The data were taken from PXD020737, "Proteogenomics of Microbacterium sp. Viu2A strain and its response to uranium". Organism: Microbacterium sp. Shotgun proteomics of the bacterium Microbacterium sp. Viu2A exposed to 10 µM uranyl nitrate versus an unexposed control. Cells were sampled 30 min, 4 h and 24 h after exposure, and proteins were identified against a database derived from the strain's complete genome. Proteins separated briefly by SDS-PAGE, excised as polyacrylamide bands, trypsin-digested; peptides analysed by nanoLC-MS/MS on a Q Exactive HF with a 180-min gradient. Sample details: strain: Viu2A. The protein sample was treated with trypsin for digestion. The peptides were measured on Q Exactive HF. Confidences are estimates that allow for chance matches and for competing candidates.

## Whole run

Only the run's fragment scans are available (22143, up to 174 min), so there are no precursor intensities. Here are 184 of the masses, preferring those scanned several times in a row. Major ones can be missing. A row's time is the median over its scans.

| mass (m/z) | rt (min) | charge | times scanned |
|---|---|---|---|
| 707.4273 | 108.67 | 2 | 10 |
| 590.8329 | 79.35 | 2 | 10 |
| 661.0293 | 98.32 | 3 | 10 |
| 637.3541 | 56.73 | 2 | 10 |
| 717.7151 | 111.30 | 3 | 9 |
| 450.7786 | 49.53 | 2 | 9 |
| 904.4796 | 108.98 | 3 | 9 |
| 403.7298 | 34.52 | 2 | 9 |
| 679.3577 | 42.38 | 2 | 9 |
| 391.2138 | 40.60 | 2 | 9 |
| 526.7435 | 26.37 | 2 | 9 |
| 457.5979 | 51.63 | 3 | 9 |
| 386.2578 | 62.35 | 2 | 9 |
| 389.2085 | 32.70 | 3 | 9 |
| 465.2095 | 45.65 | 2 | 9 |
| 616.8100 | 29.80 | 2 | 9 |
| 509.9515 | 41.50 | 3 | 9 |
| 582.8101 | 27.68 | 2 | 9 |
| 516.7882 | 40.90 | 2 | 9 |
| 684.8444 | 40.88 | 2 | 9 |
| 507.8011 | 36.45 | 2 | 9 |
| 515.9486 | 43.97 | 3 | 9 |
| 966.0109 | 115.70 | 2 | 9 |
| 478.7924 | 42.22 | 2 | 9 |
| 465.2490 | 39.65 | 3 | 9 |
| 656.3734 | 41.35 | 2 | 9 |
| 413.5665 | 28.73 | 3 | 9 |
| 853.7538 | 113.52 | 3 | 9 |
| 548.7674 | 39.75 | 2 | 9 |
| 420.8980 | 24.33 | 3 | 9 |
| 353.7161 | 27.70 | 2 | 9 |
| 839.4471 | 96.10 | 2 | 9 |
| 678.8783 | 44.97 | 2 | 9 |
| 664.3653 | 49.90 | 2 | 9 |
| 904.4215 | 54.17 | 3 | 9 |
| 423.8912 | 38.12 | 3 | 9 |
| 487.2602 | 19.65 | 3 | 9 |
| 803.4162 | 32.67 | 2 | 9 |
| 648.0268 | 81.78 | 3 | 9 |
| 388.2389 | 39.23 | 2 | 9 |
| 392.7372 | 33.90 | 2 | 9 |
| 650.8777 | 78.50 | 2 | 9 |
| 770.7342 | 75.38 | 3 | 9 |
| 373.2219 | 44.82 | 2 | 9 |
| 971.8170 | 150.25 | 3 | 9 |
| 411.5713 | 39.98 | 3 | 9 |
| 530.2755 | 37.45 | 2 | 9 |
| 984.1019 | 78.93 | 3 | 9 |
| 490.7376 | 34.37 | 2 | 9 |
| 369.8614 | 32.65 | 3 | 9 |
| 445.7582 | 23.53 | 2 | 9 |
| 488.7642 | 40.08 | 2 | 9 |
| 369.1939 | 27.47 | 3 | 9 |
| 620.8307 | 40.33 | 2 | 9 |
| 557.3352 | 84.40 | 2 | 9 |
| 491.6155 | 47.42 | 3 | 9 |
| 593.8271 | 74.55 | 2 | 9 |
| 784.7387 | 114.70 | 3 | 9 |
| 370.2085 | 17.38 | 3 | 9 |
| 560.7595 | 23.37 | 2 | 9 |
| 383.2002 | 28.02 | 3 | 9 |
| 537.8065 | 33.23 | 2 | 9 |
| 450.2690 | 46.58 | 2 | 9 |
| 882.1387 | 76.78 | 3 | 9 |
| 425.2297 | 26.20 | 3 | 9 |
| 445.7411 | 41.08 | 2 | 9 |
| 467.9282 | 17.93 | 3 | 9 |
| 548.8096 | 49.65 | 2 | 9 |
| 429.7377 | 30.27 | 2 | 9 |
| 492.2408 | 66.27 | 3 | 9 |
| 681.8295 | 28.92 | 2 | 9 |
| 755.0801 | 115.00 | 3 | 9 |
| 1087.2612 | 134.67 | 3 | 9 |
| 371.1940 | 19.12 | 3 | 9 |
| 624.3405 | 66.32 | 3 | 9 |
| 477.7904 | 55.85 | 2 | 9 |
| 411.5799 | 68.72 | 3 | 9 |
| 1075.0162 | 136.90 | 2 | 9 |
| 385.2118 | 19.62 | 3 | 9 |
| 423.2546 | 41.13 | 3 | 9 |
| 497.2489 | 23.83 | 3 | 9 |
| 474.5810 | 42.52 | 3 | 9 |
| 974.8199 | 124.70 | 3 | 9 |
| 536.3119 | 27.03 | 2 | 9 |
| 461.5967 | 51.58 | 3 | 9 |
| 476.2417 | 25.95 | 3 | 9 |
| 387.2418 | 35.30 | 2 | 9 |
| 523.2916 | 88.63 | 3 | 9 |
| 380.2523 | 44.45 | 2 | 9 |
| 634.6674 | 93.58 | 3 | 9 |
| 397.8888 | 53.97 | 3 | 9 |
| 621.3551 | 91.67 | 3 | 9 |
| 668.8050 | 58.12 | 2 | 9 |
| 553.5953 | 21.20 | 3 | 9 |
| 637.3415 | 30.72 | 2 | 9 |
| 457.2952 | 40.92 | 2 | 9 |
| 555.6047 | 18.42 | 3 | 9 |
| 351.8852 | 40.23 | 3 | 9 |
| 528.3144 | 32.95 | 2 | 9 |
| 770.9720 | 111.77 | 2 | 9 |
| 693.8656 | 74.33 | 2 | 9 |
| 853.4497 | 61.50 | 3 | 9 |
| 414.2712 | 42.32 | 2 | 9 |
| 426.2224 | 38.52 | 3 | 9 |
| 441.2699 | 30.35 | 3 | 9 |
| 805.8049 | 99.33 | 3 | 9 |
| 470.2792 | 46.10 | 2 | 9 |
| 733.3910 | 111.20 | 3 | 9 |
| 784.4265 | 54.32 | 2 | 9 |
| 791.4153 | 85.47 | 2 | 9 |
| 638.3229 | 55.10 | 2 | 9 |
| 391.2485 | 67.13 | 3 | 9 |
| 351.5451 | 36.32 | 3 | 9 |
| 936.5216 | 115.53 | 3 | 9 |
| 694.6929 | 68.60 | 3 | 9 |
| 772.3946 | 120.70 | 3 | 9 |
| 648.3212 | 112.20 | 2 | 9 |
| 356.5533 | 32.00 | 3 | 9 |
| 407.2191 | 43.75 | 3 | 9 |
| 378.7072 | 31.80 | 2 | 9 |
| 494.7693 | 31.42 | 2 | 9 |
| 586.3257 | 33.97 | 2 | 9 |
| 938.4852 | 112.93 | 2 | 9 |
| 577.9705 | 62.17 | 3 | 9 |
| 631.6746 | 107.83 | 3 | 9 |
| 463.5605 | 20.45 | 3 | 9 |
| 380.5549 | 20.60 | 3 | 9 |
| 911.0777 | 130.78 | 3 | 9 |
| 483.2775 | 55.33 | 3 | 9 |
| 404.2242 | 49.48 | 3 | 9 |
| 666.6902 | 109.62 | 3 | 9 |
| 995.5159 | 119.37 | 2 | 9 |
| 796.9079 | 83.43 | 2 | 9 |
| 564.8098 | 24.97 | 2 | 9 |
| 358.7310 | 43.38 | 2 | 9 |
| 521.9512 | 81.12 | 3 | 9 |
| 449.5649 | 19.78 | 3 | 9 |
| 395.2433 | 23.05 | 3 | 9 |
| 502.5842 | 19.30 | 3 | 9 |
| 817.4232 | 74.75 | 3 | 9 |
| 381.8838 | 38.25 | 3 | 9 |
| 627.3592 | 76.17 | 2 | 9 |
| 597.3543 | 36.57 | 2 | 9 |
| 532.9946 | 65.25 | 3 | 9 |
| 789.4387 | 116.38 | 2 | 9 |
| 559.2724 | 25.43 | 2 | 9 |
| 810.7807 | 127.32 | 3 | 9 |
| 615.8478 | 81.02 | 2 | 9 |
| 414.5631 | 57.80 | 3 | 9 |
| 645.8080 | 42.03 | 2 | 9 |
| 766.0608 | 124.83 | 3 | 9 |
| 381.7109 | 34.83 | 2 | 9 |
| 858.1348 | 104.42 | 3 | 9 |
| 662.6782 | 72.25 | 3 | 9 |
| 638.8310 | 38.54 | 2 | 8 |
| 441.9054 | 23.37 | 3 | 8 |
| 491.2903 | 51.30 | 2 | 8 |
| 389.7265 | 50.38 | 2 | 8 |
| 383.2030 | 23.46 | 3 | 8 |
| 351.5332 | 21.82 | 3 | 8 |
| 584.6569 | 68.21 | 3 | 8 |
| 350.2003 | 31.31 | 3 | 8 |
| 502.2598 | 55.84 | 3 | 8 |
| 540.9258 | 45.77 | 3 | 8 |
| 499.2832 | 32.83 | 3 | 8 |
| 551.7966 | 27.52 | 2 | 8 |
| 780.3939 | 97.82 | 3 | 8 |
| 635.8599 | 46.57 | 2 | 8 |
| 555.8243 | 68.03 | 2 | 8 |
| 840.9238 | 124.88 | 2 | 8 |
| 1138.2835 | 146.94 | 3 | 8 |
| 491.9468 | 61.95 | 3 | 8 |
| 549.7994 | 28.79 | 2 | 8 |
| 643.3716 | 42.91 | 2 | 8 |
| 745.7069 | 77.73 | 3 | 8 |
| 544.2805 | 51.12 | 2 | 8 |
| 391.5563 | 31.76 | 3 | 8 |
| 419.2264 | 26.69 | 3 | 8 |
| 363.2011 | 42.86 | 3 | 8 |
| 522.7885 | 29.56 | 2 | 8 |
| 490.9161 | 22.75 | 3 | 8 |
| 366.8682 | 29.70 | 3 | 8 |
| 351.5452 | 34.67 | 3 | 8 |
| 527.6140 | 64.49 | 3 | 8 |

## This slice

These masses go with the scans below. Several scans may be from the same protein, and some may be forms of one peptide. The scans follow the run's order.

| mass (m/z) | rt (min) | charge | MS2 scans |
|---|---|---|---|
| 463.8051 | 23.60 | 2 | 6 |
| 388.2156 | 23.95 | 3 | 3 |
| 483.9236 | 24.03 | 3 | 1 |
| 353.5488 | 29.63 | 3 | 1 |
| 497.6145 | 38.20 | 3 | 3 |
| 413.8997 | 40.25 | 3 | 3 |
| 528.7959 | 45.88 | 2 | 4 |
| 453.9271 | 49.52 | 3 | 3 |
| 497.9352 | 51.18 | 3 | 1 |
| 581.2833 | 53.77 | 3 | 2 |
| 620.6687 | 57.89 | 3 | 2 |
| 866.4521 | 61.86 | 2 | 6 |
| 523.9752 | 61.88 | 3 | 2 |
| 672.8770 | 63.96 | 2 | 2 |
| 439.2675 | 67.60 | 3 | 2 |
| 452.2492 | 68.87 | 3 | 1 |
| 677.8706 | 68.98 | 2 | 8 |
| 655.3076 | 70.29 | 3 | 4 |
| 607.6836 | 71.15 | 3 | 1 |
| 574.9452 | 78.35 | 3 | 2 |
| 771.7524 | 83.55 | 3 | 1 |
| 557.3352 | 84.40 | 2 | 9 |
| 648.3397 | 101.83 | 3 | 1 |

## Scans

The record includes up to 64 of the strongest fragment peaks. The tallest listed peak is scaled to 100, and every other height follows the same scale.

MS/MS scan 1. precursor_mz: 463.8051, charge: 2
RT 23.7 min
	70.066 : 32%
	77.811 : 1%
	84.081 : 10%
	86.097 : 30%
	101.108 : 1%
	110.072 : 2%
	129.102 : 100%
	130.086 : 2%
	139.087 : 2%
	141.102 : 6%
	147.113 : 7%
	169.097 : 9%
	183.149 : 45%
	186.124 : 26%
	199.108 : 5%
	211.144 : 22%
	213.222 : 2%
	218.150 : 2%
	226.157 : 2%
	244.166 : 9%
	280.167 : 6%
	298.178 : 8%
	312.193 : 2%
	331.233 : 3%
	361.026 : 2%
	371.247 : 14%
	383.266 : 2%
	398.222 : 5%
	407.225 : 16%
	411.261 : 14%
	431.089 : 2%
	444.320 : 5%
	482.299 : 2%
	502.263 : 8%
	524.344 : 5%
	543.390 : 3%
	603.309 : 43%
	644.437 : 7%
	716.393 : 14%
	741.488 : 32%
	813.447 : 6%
Interpretation: GKPTVILAK [0.99]
Protein: Pyruvate dehydrogenase (Acetyl-transferring), homodimeric type (aceE, A0ACD4BAR4, Microbacterium maritypicum)
Labelled peaks:
70.07	immonium P
84.08	immonium K-NH3
86.10	immonium L/I
101.11	immonium K
129.10	y1-H2O
130.09	y1-NH3
147.11	y1
169.10	b2-NH3
186.12	b2
218.15	y2
280.17	internal PTV-H2O
298.18	internal PTV
331.23	y3
371.25	y7++
411.26	internal PTVI
444.32	y4
524.34	internal PTVIL
543.39	y5
644.44	y6
741.49	y7
Likely also present: IPITGSNPK, charge 2, m/z 463.77; its peaks: b2 211.14, y2 244.17, b5 482.30, y5 502.26, y6 603.31, y7 716.39, y8 813.45

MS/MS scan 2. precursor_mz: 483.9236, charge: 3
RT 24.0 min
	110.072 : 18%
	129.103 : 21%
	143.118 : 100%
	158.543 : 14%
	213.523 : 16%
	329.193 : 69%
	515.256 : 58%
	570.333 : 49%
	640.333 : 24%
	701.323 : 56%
Interpretation: GIHRVSVGEGEGPR [0.90]
Protein: Pyruvate dehydrogenase (Acetyl-transferring), homodimeric type (aceE, A0ACD4BAR4, Microbacterium maritypicum)
Labelled peaks:
110.07	immonium H
143.12	a2
329.19	y3
515.26	y5
640.33	y12++
701.32	y7

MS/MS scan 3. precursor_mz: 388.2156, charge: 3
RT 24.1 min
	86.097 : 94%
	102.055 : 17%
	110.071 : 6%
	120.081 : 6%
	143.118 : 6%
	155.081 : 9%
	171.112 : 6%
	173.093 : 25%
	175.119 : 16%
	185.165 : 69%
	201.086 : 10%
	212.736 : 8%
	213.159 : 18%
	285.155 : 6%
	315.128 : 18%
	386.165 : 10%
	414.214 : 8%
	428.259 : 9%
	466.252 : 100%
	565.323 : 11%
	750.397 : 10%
Interpretation: IVAENAVPHGR [0.99]
Protein: Homoserine kinase (thrB, A0AAJ5V917, Microbacterium maritypicum)
Labelled peaks:
86.10	immonium L/I
102.06	immonium E
110.07	immonium H
143.12	internal VA-CO
171.11	internal VA
173.09	internal AE-CO
175.12	y1
185.17	a2
201.09	internal AE
213.16	b2
285.16	internal NAV
315.13	internal AEN
386.17	internal AENA
466.25	y4
565.32	y5
750.40	y7

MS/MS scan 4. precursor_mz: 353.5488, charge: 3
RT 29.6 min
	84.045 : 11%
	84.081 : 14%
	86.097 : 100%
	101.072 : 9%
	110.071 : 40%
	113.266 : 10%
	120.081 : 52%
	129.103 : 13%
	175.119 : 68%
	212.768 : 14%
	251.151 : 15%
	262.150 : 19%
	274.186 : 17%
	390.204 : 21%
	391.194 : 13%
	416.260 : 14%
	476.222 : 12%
Interpretation: KVTINLQSR [0.90]
Protein: Cytochrome c oxidase subunit II (coxB, A0ACD4B9L5, Microbacterium maritypicum)
Labelled peaks:
84.05	immonium Q-NH3
84.08	immonium K-NH3
86.10	immonium L/I
101.07	immonium Q
175.12	y1
262.15	y2
390.20	y3

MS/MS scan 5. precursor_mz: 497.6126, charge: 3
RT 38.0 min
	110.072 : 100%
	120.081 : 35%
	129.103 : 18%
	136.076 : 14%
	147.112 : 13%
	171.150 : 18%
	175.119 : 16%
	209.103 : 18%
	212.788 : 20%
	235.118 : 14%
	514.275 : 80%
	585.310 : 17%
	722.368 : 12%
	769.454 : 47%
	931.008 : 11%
Interpretation: RADVITLHAPGGQR [0.90]
Protein: Phosphoglycerate dehydrogenase (F6W70_01600, A0AAD3X353, Microbacterium maritypicum)
Labelled peaks:
110.07	immonium H
175.12	y1
209.10	internal HA
514.28	y5
585.31	y6
722.37	y7
769.45	b7

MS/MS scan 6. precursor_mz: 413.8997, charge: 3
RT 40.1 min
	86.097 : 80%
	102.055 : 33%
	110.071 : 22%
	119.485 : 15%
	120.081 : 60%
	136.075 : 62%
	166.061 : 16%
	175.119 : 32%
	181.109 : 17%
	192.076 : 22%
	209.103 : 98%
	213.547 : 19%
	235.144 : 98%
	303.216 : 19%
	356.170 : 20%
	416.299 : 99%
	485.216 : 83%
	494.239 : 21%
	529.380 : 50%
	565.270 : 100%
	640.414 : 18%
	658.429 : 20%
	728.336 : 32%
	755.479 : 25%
Interpretation: AHFEPELIRK [0.99]
Protein: ATPase (F6W70_10945, A0AAD3ZXE1, Microbacterium maritypicum)
Labelled peaks:
86.10	immonium L/I
102.06	immonium E
110.07	immonium H
120.08	immonium F
181.11	a2
209.10	b2
303.22	y2
356.17	b3
416.30	y3
485.22	b4
529.38	y4
640.41	y5-H2O
658.43	y5
755.48	y6

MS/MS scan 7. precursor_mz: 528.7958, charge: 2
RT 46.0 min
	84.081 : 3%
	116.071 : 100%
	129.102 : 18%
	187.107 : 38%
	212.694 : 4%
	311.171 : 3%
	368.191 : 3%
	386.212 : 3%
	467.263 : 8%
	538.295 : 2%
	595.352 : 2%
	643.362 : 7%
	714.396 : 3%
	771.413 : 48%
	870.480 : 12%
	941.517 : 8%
Interpretation: AGFKPAAAGVAP [0.90]
Protein: Coproporphyrin III ferrochelatase (hemH, A0A4Y4B7T8, Microbacterium maritypicum)
Labelled peaks:
84.08	immonium K-NH3
116.07	y1
187.11	y2
311.17	internal PAAA
368.19	internal PAAAG
386.21	b9++
467.26	internal PAAAGV
643.36	b7
714.40	b8
771.41	b9
870.48	b10
941.52	b11

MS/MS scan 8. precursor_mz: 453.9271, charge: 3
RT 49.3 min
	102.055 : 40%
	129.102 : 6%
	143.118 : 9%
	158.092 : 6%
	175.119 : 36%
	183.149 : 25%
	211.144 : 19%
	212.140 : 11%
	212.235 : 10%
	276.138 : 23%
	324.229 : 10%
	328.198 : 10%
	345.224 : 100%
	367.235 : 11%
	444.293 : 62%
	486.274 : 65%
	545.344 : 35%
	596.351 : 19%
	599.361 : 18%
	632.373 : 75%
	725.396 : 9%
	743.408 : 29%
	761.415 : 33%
Interpretation: M(ox)KPIIESTVGIR [0.99]
Protein: Uncharacterized protein (MLI01_26230, A0A4Y4B7H5, Microbacterium maritypicum)
Labelled peaks:
102.06	immonium E
158.09	y1-NH3
175.12	y1
183.15	internal PI-CO
211.14	internal PI
212.14	b2-CH4SO
276.14	b2
324.23	internal PII
328.20	y3-NH3
345.22	y3
444.29	y4
486.27	b4
545.34	y5
599.36	b5
632.37	y6
743.41	y7-H2O
761.42	y7

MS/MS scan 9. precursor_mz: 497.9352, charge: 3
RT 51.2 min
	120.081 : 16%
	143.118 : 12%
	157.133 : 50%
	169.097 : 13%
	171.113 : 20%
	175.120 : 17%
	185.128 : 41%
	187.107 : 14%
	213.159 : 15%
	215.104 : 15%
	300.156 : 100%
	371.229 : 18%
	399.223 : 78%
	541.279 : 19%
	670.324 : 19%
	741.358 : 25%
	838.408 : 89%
Interpretation: LADVLAAPAEASAHR [0.99]
Protein: Glycosyl hydrolase-related protein (NMQ05_16740, A0ACD4B5R0, Microbacterium maritypicum)
Labelled peaks:
157.13	a2
169.10	internal AP
175.12	y1
185.13	b2
187.11	internal DV-CO
213.16	internal VL
215.10	internal DV
300.16	b3
371.23	a4
399.22	b4
541.28	y5
670.32	y6
741.36	y7
838.41	y8

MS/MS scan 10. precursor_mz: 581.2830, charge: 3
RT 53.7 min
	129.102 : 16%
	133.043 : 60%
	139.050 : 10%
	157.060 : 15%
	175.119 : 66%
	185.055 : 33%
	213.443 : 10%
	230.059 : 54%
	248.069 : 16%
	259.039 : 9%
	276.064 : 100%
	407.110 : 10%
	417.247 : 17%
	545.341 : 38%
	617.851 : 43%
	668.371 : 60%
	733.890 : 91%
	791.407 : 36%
Interpretation: C(cam)DMTAFRESVKIER [0.99]
Protein: Uncharacterized protein (MLI01_26230, A0A4Y4B7H5, Microbacterium maritypicum)
Labelled peaks:
133.04	a1
175.12	y1
248.07	a2
276.06	b2
407.11	b3
417.25	y3
545.34	y4
617.85	y10++
668.37	y11++
733.89	y12++
791.41	y13++

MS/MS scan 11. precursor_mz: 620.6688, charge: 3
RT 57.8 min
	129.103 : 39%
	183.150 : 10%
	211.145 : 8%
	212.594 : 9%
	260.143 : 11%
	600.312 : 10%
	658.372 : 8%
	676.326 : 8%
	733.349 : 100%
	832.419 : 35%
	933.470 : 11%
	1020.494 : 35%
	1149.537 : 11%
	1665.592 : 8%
Interpretation: KMKPIIESTVGIRGTDD [0.90]
Protein: Uncharacterized protein (MLI01_26230, A0A4Y4B7H5, Microbacterium maritypicum)
Labelled peaks:
183.15	internal PI-CO
211.15	internal PI
260.14	b2
676.33	y6
733.35	y7
832.42	y8
933.47	y9
1020.49	y10
1149.54	y11

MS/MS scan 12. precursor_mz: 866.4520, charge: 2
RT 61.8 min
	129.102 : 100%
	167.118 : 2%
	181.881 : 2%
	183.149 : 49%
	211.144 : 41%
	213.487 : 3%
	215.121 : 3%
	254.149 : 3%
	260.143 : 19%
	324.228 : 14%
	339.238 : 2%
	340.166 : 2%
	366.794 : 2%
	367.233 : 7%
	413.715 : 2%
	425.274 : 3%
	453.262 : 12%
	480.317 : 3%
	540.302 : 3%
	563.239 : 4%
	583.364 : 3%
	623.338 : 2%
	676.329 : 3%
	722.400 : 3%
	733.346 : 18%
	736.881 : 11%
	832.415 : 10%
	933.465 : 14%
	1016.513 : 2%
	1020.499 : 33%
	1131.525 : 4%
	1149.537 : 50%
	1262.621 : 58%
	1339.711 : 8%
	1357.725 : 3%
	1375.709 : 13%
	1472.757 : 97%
Relative to scan 11, this peptide measures about 128.10 Da lighter. Shared peaks include scan 11's y6, y7, y8, y9, y10 and y11.
Interpretation: MKPIIESTVGIRGTDD [0.99]
Protein: Uncharacterized protein (MLI01_26230, A0A4Y4B7H5, Microbacterium maritypicum)
Labelled peaks:
183.15	internal PI-CO
211.14	internal PI
260.14	b2
324.23	internal PII
339.24	internal KPI
340.17	b3-NH3
540.30	internal PIIES
563.24	y5
583.36	b5
676.33	y6
733.35	y7
736.88	y14++
832.42	y8
933.47	y9
1020.50	y10
1131.53	y11-H2O
1149.54	y11
1262.62	y12
1375.71	y13
1472.76	y14

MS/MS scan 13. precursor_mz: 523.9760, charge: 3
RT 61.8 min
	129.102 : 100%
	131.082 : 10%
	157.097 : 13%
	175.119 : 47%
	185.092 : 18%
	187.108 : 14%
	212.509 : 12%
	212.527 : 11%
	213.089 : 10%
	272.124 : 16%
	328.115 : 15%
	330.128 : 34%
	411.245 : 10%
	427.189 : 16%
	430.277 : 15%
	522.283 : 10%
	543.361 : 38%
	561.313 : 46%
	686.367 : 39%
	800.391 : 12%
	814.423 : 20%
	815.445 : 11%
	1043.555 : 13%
Interpretation: AEQSRLDKVIALAR [0.90]
Protein: Glycine--tRNA ligase (NMQ05_16380, A0ACD4B4R8, Microbacterium maritypicum)
Labelled peaks:
175.12	y1
430.28	y4
543.36	y5
800.39	b7

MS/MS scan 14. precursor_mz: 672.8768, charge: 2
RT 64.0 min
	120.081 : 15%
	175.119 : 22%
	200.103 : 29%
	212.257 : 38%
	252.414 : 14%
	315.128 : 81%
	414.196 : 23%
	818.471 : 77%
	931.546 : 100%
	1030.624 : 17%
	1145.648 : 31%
Interpretation: AQDVLTDLSKVR [0.90]
Protein: Elongation factor G (fusA, A0A4Y4B0X9, Microbacterium maritypicum)
Labelled peaks:
175.12	y1
200.10	b2
315.13	b3
414.20	b4
818.47	y7
931.55	y8
1030.62	y9
1145.65	y10

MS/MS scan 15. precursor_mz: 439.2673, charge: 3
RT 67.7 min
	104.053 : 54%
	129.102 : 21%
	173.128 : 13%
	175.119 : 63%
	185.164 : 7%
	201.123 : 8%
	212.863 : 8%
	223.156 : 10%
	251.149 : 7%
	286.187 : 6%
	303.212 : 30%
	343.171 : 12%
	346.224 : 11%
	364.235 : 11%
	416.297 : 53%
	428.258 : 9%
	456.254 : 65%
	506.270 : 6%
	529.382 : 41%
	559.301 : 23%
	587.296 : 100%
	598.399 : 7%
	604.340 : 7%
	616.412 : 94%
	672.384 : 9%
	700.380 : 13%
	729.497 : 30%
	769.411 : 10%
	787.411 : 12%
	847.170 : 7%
Interpretation: GREIMLSLLKR [0.99]
Protein: Pyruvate dehydrogenase (Acetyl-transferring), homodimeric type (aceE, A0ACD4BAR4, Microbacterium maritypicum)
Labelled peaks:
104.05	immonium M
173.13	internal LS-CO
175.12	y1
201.12	internal LS
286.19	y2-NH3
303.21	y2
343.17	b3
416.30	y3
428.26	a4
456.25	b4
529.38	y4
559.30	a5
587.30	b5
598.40	y5-H2O
616.41	y5
672.38	a6
700.38	b6
729.50	y6
787.41	b7

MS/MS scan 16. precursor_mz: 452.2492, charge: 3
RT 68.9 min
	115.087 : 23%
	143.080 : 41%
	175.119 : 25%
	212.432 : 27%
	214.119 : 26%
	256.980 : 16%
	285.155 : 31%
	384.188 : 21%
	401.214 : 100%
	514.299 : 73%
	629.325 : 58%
Interpretation: AAAAITNLDLPER [0.99]
Protein: Uncharacterized protein (MLI01_26230, A0A4Y4B7H5, Microbacterium maritypicum)
Labelled peaks:
115.09	a2
143.08	b2
175.12	y1
214.12	b3
285.16	b4
384.19	y3-NH3
401.21	y3
514.30	y4
629.33	y5

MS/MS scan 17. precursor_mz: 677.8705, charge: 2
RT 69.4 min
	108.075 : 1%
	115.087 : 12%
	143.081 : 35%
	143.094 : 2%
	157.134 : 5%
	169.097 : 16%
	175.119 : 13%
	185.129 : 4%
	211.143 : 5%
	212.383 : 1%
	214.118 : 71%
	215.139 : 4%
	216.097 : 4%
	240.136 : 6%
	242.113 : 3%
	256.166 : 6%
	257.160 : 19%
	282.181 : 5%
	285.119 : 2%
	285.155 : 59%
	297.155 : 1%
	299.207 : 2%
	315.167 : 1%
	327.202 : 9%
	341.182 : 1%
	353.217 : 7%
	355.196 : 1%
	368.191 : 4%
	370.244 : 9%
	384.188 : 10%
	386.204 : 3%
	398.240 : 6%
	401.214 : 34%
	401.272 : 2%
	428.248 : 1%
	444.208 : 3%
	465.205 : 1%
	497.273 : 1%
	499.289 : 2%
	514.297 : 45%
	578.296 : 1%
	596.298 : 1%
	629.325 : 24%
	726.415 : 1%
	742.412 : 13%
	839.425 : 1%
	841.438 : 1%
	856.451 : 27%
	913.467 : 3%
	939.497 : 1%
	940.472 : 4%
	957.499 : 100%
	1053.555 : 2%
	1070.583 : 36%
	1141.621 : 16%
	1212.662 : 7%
Same neutral mass as scan 16, in a different charge state. The peaks in common include that scan's b2, b3, b4, y1, y3, y4 and y5.
Interpretation: AAAAITNLDLPER [0.99]
Protein: Uncharacterized protein (MLI01_26230, A0A4Y4B7H5, Microbacterium maritypicum)
Labelled peaks:
115.09	a2
143.08	b2
157.13	internal AI-CO
175.12	y1
185.13	internal AI
211.14	internal LP
214.12	b3
215.14	internal IT
216.10	internal TN
256.17	internal AAI
257.16	a4
285.16	b4
327.20	internal AAAI
370.24	a5
384.19	y3-NH3
398.24	b5
401.21	y3
444.21	internal TNLD
497.27	y4-NH3
499.29	b6
514.30	y4
596.30	b7-NH3
629.33	y5
726.42	b8
742.41	y6
839.43	y7-NH3
841.44	b9
856.45	y7
939.50	y8-H2O
940.47	y8-NH3
957.50	y8
1053.56	y9-NH3
1070.58	y9
1141.62	y10
1212.66	y11

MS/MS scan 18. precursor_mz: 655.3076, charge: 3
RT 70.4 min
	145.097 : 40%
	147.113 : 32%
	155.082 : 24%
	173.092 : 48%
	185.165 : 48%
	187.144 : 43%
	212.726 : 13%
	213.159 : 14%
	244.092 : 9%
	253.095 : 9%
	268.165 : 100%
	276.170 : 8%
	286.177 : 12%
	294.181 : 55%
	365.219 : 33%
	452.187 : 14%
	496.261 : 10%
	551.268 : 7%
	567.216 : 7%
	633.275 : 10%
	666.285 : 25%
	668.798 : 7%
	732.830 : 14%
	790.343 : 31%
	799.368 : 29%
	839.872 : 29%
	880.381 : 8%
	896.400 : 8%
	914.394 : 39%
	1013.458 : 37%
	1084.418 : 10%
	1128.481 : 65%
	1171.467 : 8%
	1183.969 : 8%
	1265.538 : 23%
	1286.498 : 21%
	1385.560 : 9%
Interpretation: ATIVDGAAHDVDSSEMAFK [0.99]
Protein: Elongation factor G (fusA, A0A4Y4B0X9, Microbacterium maritypicum)
Labelled peaks:
145.10	a2
147.11	y1
155.08	b2-H2O
173.09	b2
185.17	internal IV-CO
213.16	internal IV
244.09	internal DGA
253.10	internal HD
268.17	b3-H2O
276.17	y2-H2O
286.18	b3
294.18	y2
365.22	y3
496.26	y4
633.28	y11++
668.80	y12++
732.83	y14++
790.34	y15++
799.37	y7
839.87	y16++
896.40	y17++
914.39	y8
1013.46	y9
1128.48	y10
1265.54	y11

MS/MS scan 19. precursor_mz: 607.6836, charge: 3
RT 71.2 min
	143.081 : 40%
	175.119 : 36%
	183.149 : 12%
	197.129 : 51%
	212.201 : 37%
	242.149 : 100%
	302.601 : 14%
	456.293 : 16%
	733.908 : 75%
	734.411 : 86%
Interpretation: AAVLPLSRNENLSPLAR [0.90]
Protein: Glycine--tRNA ligase (NMQ05_16380, A0ACD4B4R8, Microbacterium maritypicum)
Labelled peaks:
143.08	b2
175.12	y1
242.15	b3
456.29	y4
733.91	y13++
734.41	y13++ isotope

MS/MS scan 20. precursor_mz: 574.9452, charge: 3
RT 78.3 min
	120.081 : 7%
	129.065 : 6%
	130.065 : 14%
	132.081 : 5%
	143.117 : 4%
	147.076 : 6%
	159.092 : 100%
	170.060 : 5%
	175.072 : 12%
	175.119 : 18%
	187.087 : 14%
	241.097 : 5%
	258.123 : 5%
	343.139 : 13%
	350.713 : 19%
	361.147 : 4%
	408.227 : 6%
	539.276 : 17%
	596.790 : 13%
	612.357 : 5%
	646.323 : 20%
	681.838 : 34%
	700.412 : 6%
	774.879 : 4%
Interpretation: SSWAVDFDDAGAIGRR [0.99]
Protein: Glycine--tRNA ligase (NMQ05_16380, A0ACD4B4R8, Microbacterium maritypicum)
Labelled peaks:
120.08	immonium F
129.07	internal AG
147.08	a2
159.09	immonium W
175.07	b2
175.12	y1
258.12	internal WA
343.14	b3-H2O
350.71	y7++
361.15	b3
408.23	y8++
539.28	y10++
596.79	y11++
612.36	y6-NH3
646.32	y12++
681.84	y13++
700.41	y7
774.88	y14++

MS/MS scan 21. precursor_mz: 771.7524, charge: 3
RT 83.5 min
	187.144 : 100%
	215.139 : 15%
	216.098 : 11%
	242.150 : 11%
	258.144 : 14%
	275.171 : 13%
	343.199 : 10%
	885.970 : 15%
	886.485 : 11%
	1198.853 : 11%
Interpretation: TLQSLAEDGVVDRSLAAQAIQK [0.60]
Protein: Pyruvate dehydrogenase (Acetyl-transferring), homodimeric type (aceE, A0ACD4BAR4, Microbacterium maritypicum), if the peptide is right
Labelled peaks:
187.14	a2
215.14	b2
216.10	internal QS
242.15	internal LQ
258.14	y2-NH3
275.17	y2
343.20	b3
885.97	y17++

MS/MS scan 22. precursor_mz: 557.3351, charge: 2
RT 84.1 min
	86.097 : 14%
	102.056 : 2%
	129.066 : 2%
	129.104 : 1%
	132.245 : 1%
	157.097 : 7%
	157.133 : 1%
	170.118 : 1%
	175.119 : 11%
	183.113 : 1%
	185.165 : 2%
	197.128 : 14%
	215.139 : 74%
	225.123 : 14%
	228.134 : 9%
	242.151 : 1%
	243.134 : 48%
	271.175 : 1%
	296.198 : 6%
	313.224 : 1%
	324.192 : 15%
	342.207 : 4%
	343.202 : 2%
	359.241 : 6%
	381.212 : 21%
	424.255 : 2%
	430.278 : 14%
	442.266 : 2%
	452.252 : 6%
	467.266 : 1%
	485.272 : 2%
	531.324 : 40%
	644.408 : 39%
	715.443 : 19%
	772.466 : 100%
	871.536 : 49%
Interpretation: ELVGALTAAIR [0.99]
Protein: Uncharacterized protein (MLI01_26230, A0A4Y4B7H5, Microbacterium maritypicum)
Labelled peaks:
86.10	immonium L/I
102.06	a1
129.07	internal GA
129.10	internal VG-CO
157.10	internal VG
175.12	y1
215.14	a2
225.12	b2-H2O
228.13	internal VGA
242.15	internal GAL
243.13	b2
271.18	y2-NH3
324.19	b3-H2O
359.24	y3
381.21	b4-H2O
430.28	y4
452.25	b5-H2O
531.32	y5
644.41	y6
715.44	y7
772.47	y8
871.54	y9

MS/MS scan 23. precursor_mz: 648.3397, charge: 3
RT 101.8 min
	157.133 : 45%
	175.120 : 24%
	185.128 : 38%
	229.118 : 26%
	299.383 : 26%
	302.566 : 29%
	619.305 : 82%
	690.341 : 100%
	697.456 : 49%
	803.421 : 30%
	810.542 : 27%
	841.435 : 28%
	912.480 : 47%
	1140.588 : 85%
Interpretation: VLDRLDEALDLADETVR [0.90]
Protein: Uncharacterized protein (NMQ05_03870, A0ACD4B8X1, Microbacterium maritypicum)
Labelled peaks:
157.13	internal AL-CO
175.12	y1
185.13	internal AL
229.12	internal LD
619.31	y5
690.34	y6
803.42	y7
841.44	b7
912.48	b8
1140.59	b10

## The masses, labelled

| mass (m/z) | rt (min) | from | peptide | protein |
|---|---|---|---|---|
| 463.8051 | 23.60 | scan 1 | GKPTVILAK | aceE |
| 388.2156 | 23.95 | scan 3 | IVAENAVPHGR | thrB |
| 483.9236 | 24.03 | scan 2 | GIHRVSVGEGEGPR | aceE |
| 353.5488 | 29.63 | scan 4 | KVTINLQSR | coxB |
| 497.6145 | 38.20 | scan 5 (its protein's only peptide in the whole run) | RADVITLHAPGGQR | Phosphoglycerate dehydrogenase (A0AAD3X353) (rests on one peptide) |
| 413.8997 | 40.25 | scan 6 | AHFEPELIRK | ATPase (A0AAD3ZXE1) |
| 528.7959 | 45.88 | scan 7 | AGFKPAAAGVAP | hemH |
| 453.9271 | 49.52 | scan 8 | M(ox)KPIIESTVGIR | Uncharacterized protein (A0A4Y4B7H5) |
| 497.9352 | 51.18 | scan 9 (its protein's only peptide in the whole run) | LADVLAAPAEASAHR | Glycosyl hydrolase-related protein (A0ACD4B5R0) (rests on one peptide) |
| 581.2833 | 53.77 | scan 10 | C(cam)DMTAFRESVKIER | Uncharacterized protein (A0A4Y4B7H5) |
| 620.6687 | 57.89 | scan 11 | KMKPIIESTVGIRGTDD | Uncharacterized protein (A0A4Y4B7H5) |
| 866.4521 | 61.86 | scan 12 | MKPIIESTVGIRGTDD | Uncharacterized protein (A0A4Y4B7H5) |
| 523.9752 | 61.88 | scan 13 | AEQSRLDKVIALAR | Glycine--tRNA ligase (A0ACD4B4R8) |
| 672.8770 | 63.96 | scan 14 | AQDVLTDLSKVR | fusA |
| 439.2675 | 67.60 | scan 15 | GREIMLSLLKR | aceE |
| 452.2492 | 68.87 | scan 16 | AAAAITNLDLPER | Uncharacterized protein (A0A4Y4B7H5) |
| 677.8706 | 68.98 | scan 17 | AAAAITNLDLPER | Uncharacterized protein (A0A4Y4B7H5) |
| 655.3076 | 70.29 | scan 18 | ATIVDGAAHDVDSSEMAFK | fusA |
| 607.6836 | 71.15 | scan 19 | AAVLPLSRNENLSPLAR | Glycine--tRNA ligase (A0ACD4B4R8) |
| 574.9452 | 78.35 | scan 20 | SSWAVDFDDAGAIGRR | Glycine--tRNA ligase (A0ACD4B4R8) |
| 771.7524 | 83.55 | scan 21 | TLQSLAEDGVVDRSLAAQAIQK (uncertain) | aceE, if the peptide is right |
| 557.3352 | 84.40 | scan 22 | ELVGALTAAIR | Uncharacterized protein (A0A4Y4B7H5) |
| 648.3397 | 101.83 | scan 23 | VLDRLDEALDLADETVR | Uncharacterized protein (A0ACD4B8X1) |

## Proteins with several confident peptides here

- Scans 1, 2 and 15: 3 peptides of Pyruvate dehydrogenase (Acetyl-transferring), homodimeric type (aceE, A0ACD4BAR4, Microbacterium maritypicum). These scans cover residues 40-50, 390-398 and 728-741 of its 908 residues. Scan 21 may belong here too.
- Scans 8, 10, 11, 12, 16, 17 and 22: 6 peptides of Uncharacterized protein (MLI01_26230, A0A4Y4B7H5, Microbacterium maritypicum). These scans cover residues 64-74, 221-233, 287-300 and 463-479 of its 479 residues.
- Scans 13, 19 and 20: 3 peptides of Glycine--tRNA ligase (NMQ05_16380, A0ACD4B4R8, Microbacterium maritypicum). These scans cover residues 2-15, 368-384 and 392-407 of its 461 residues.
- Scans 14 and 18: 2 peptides of Elongation factor G (fusA, A0A4Y4B0X9, Microbacterium maritypicum). These scans cover residues 2-13 and 575-593 of its 704 residues.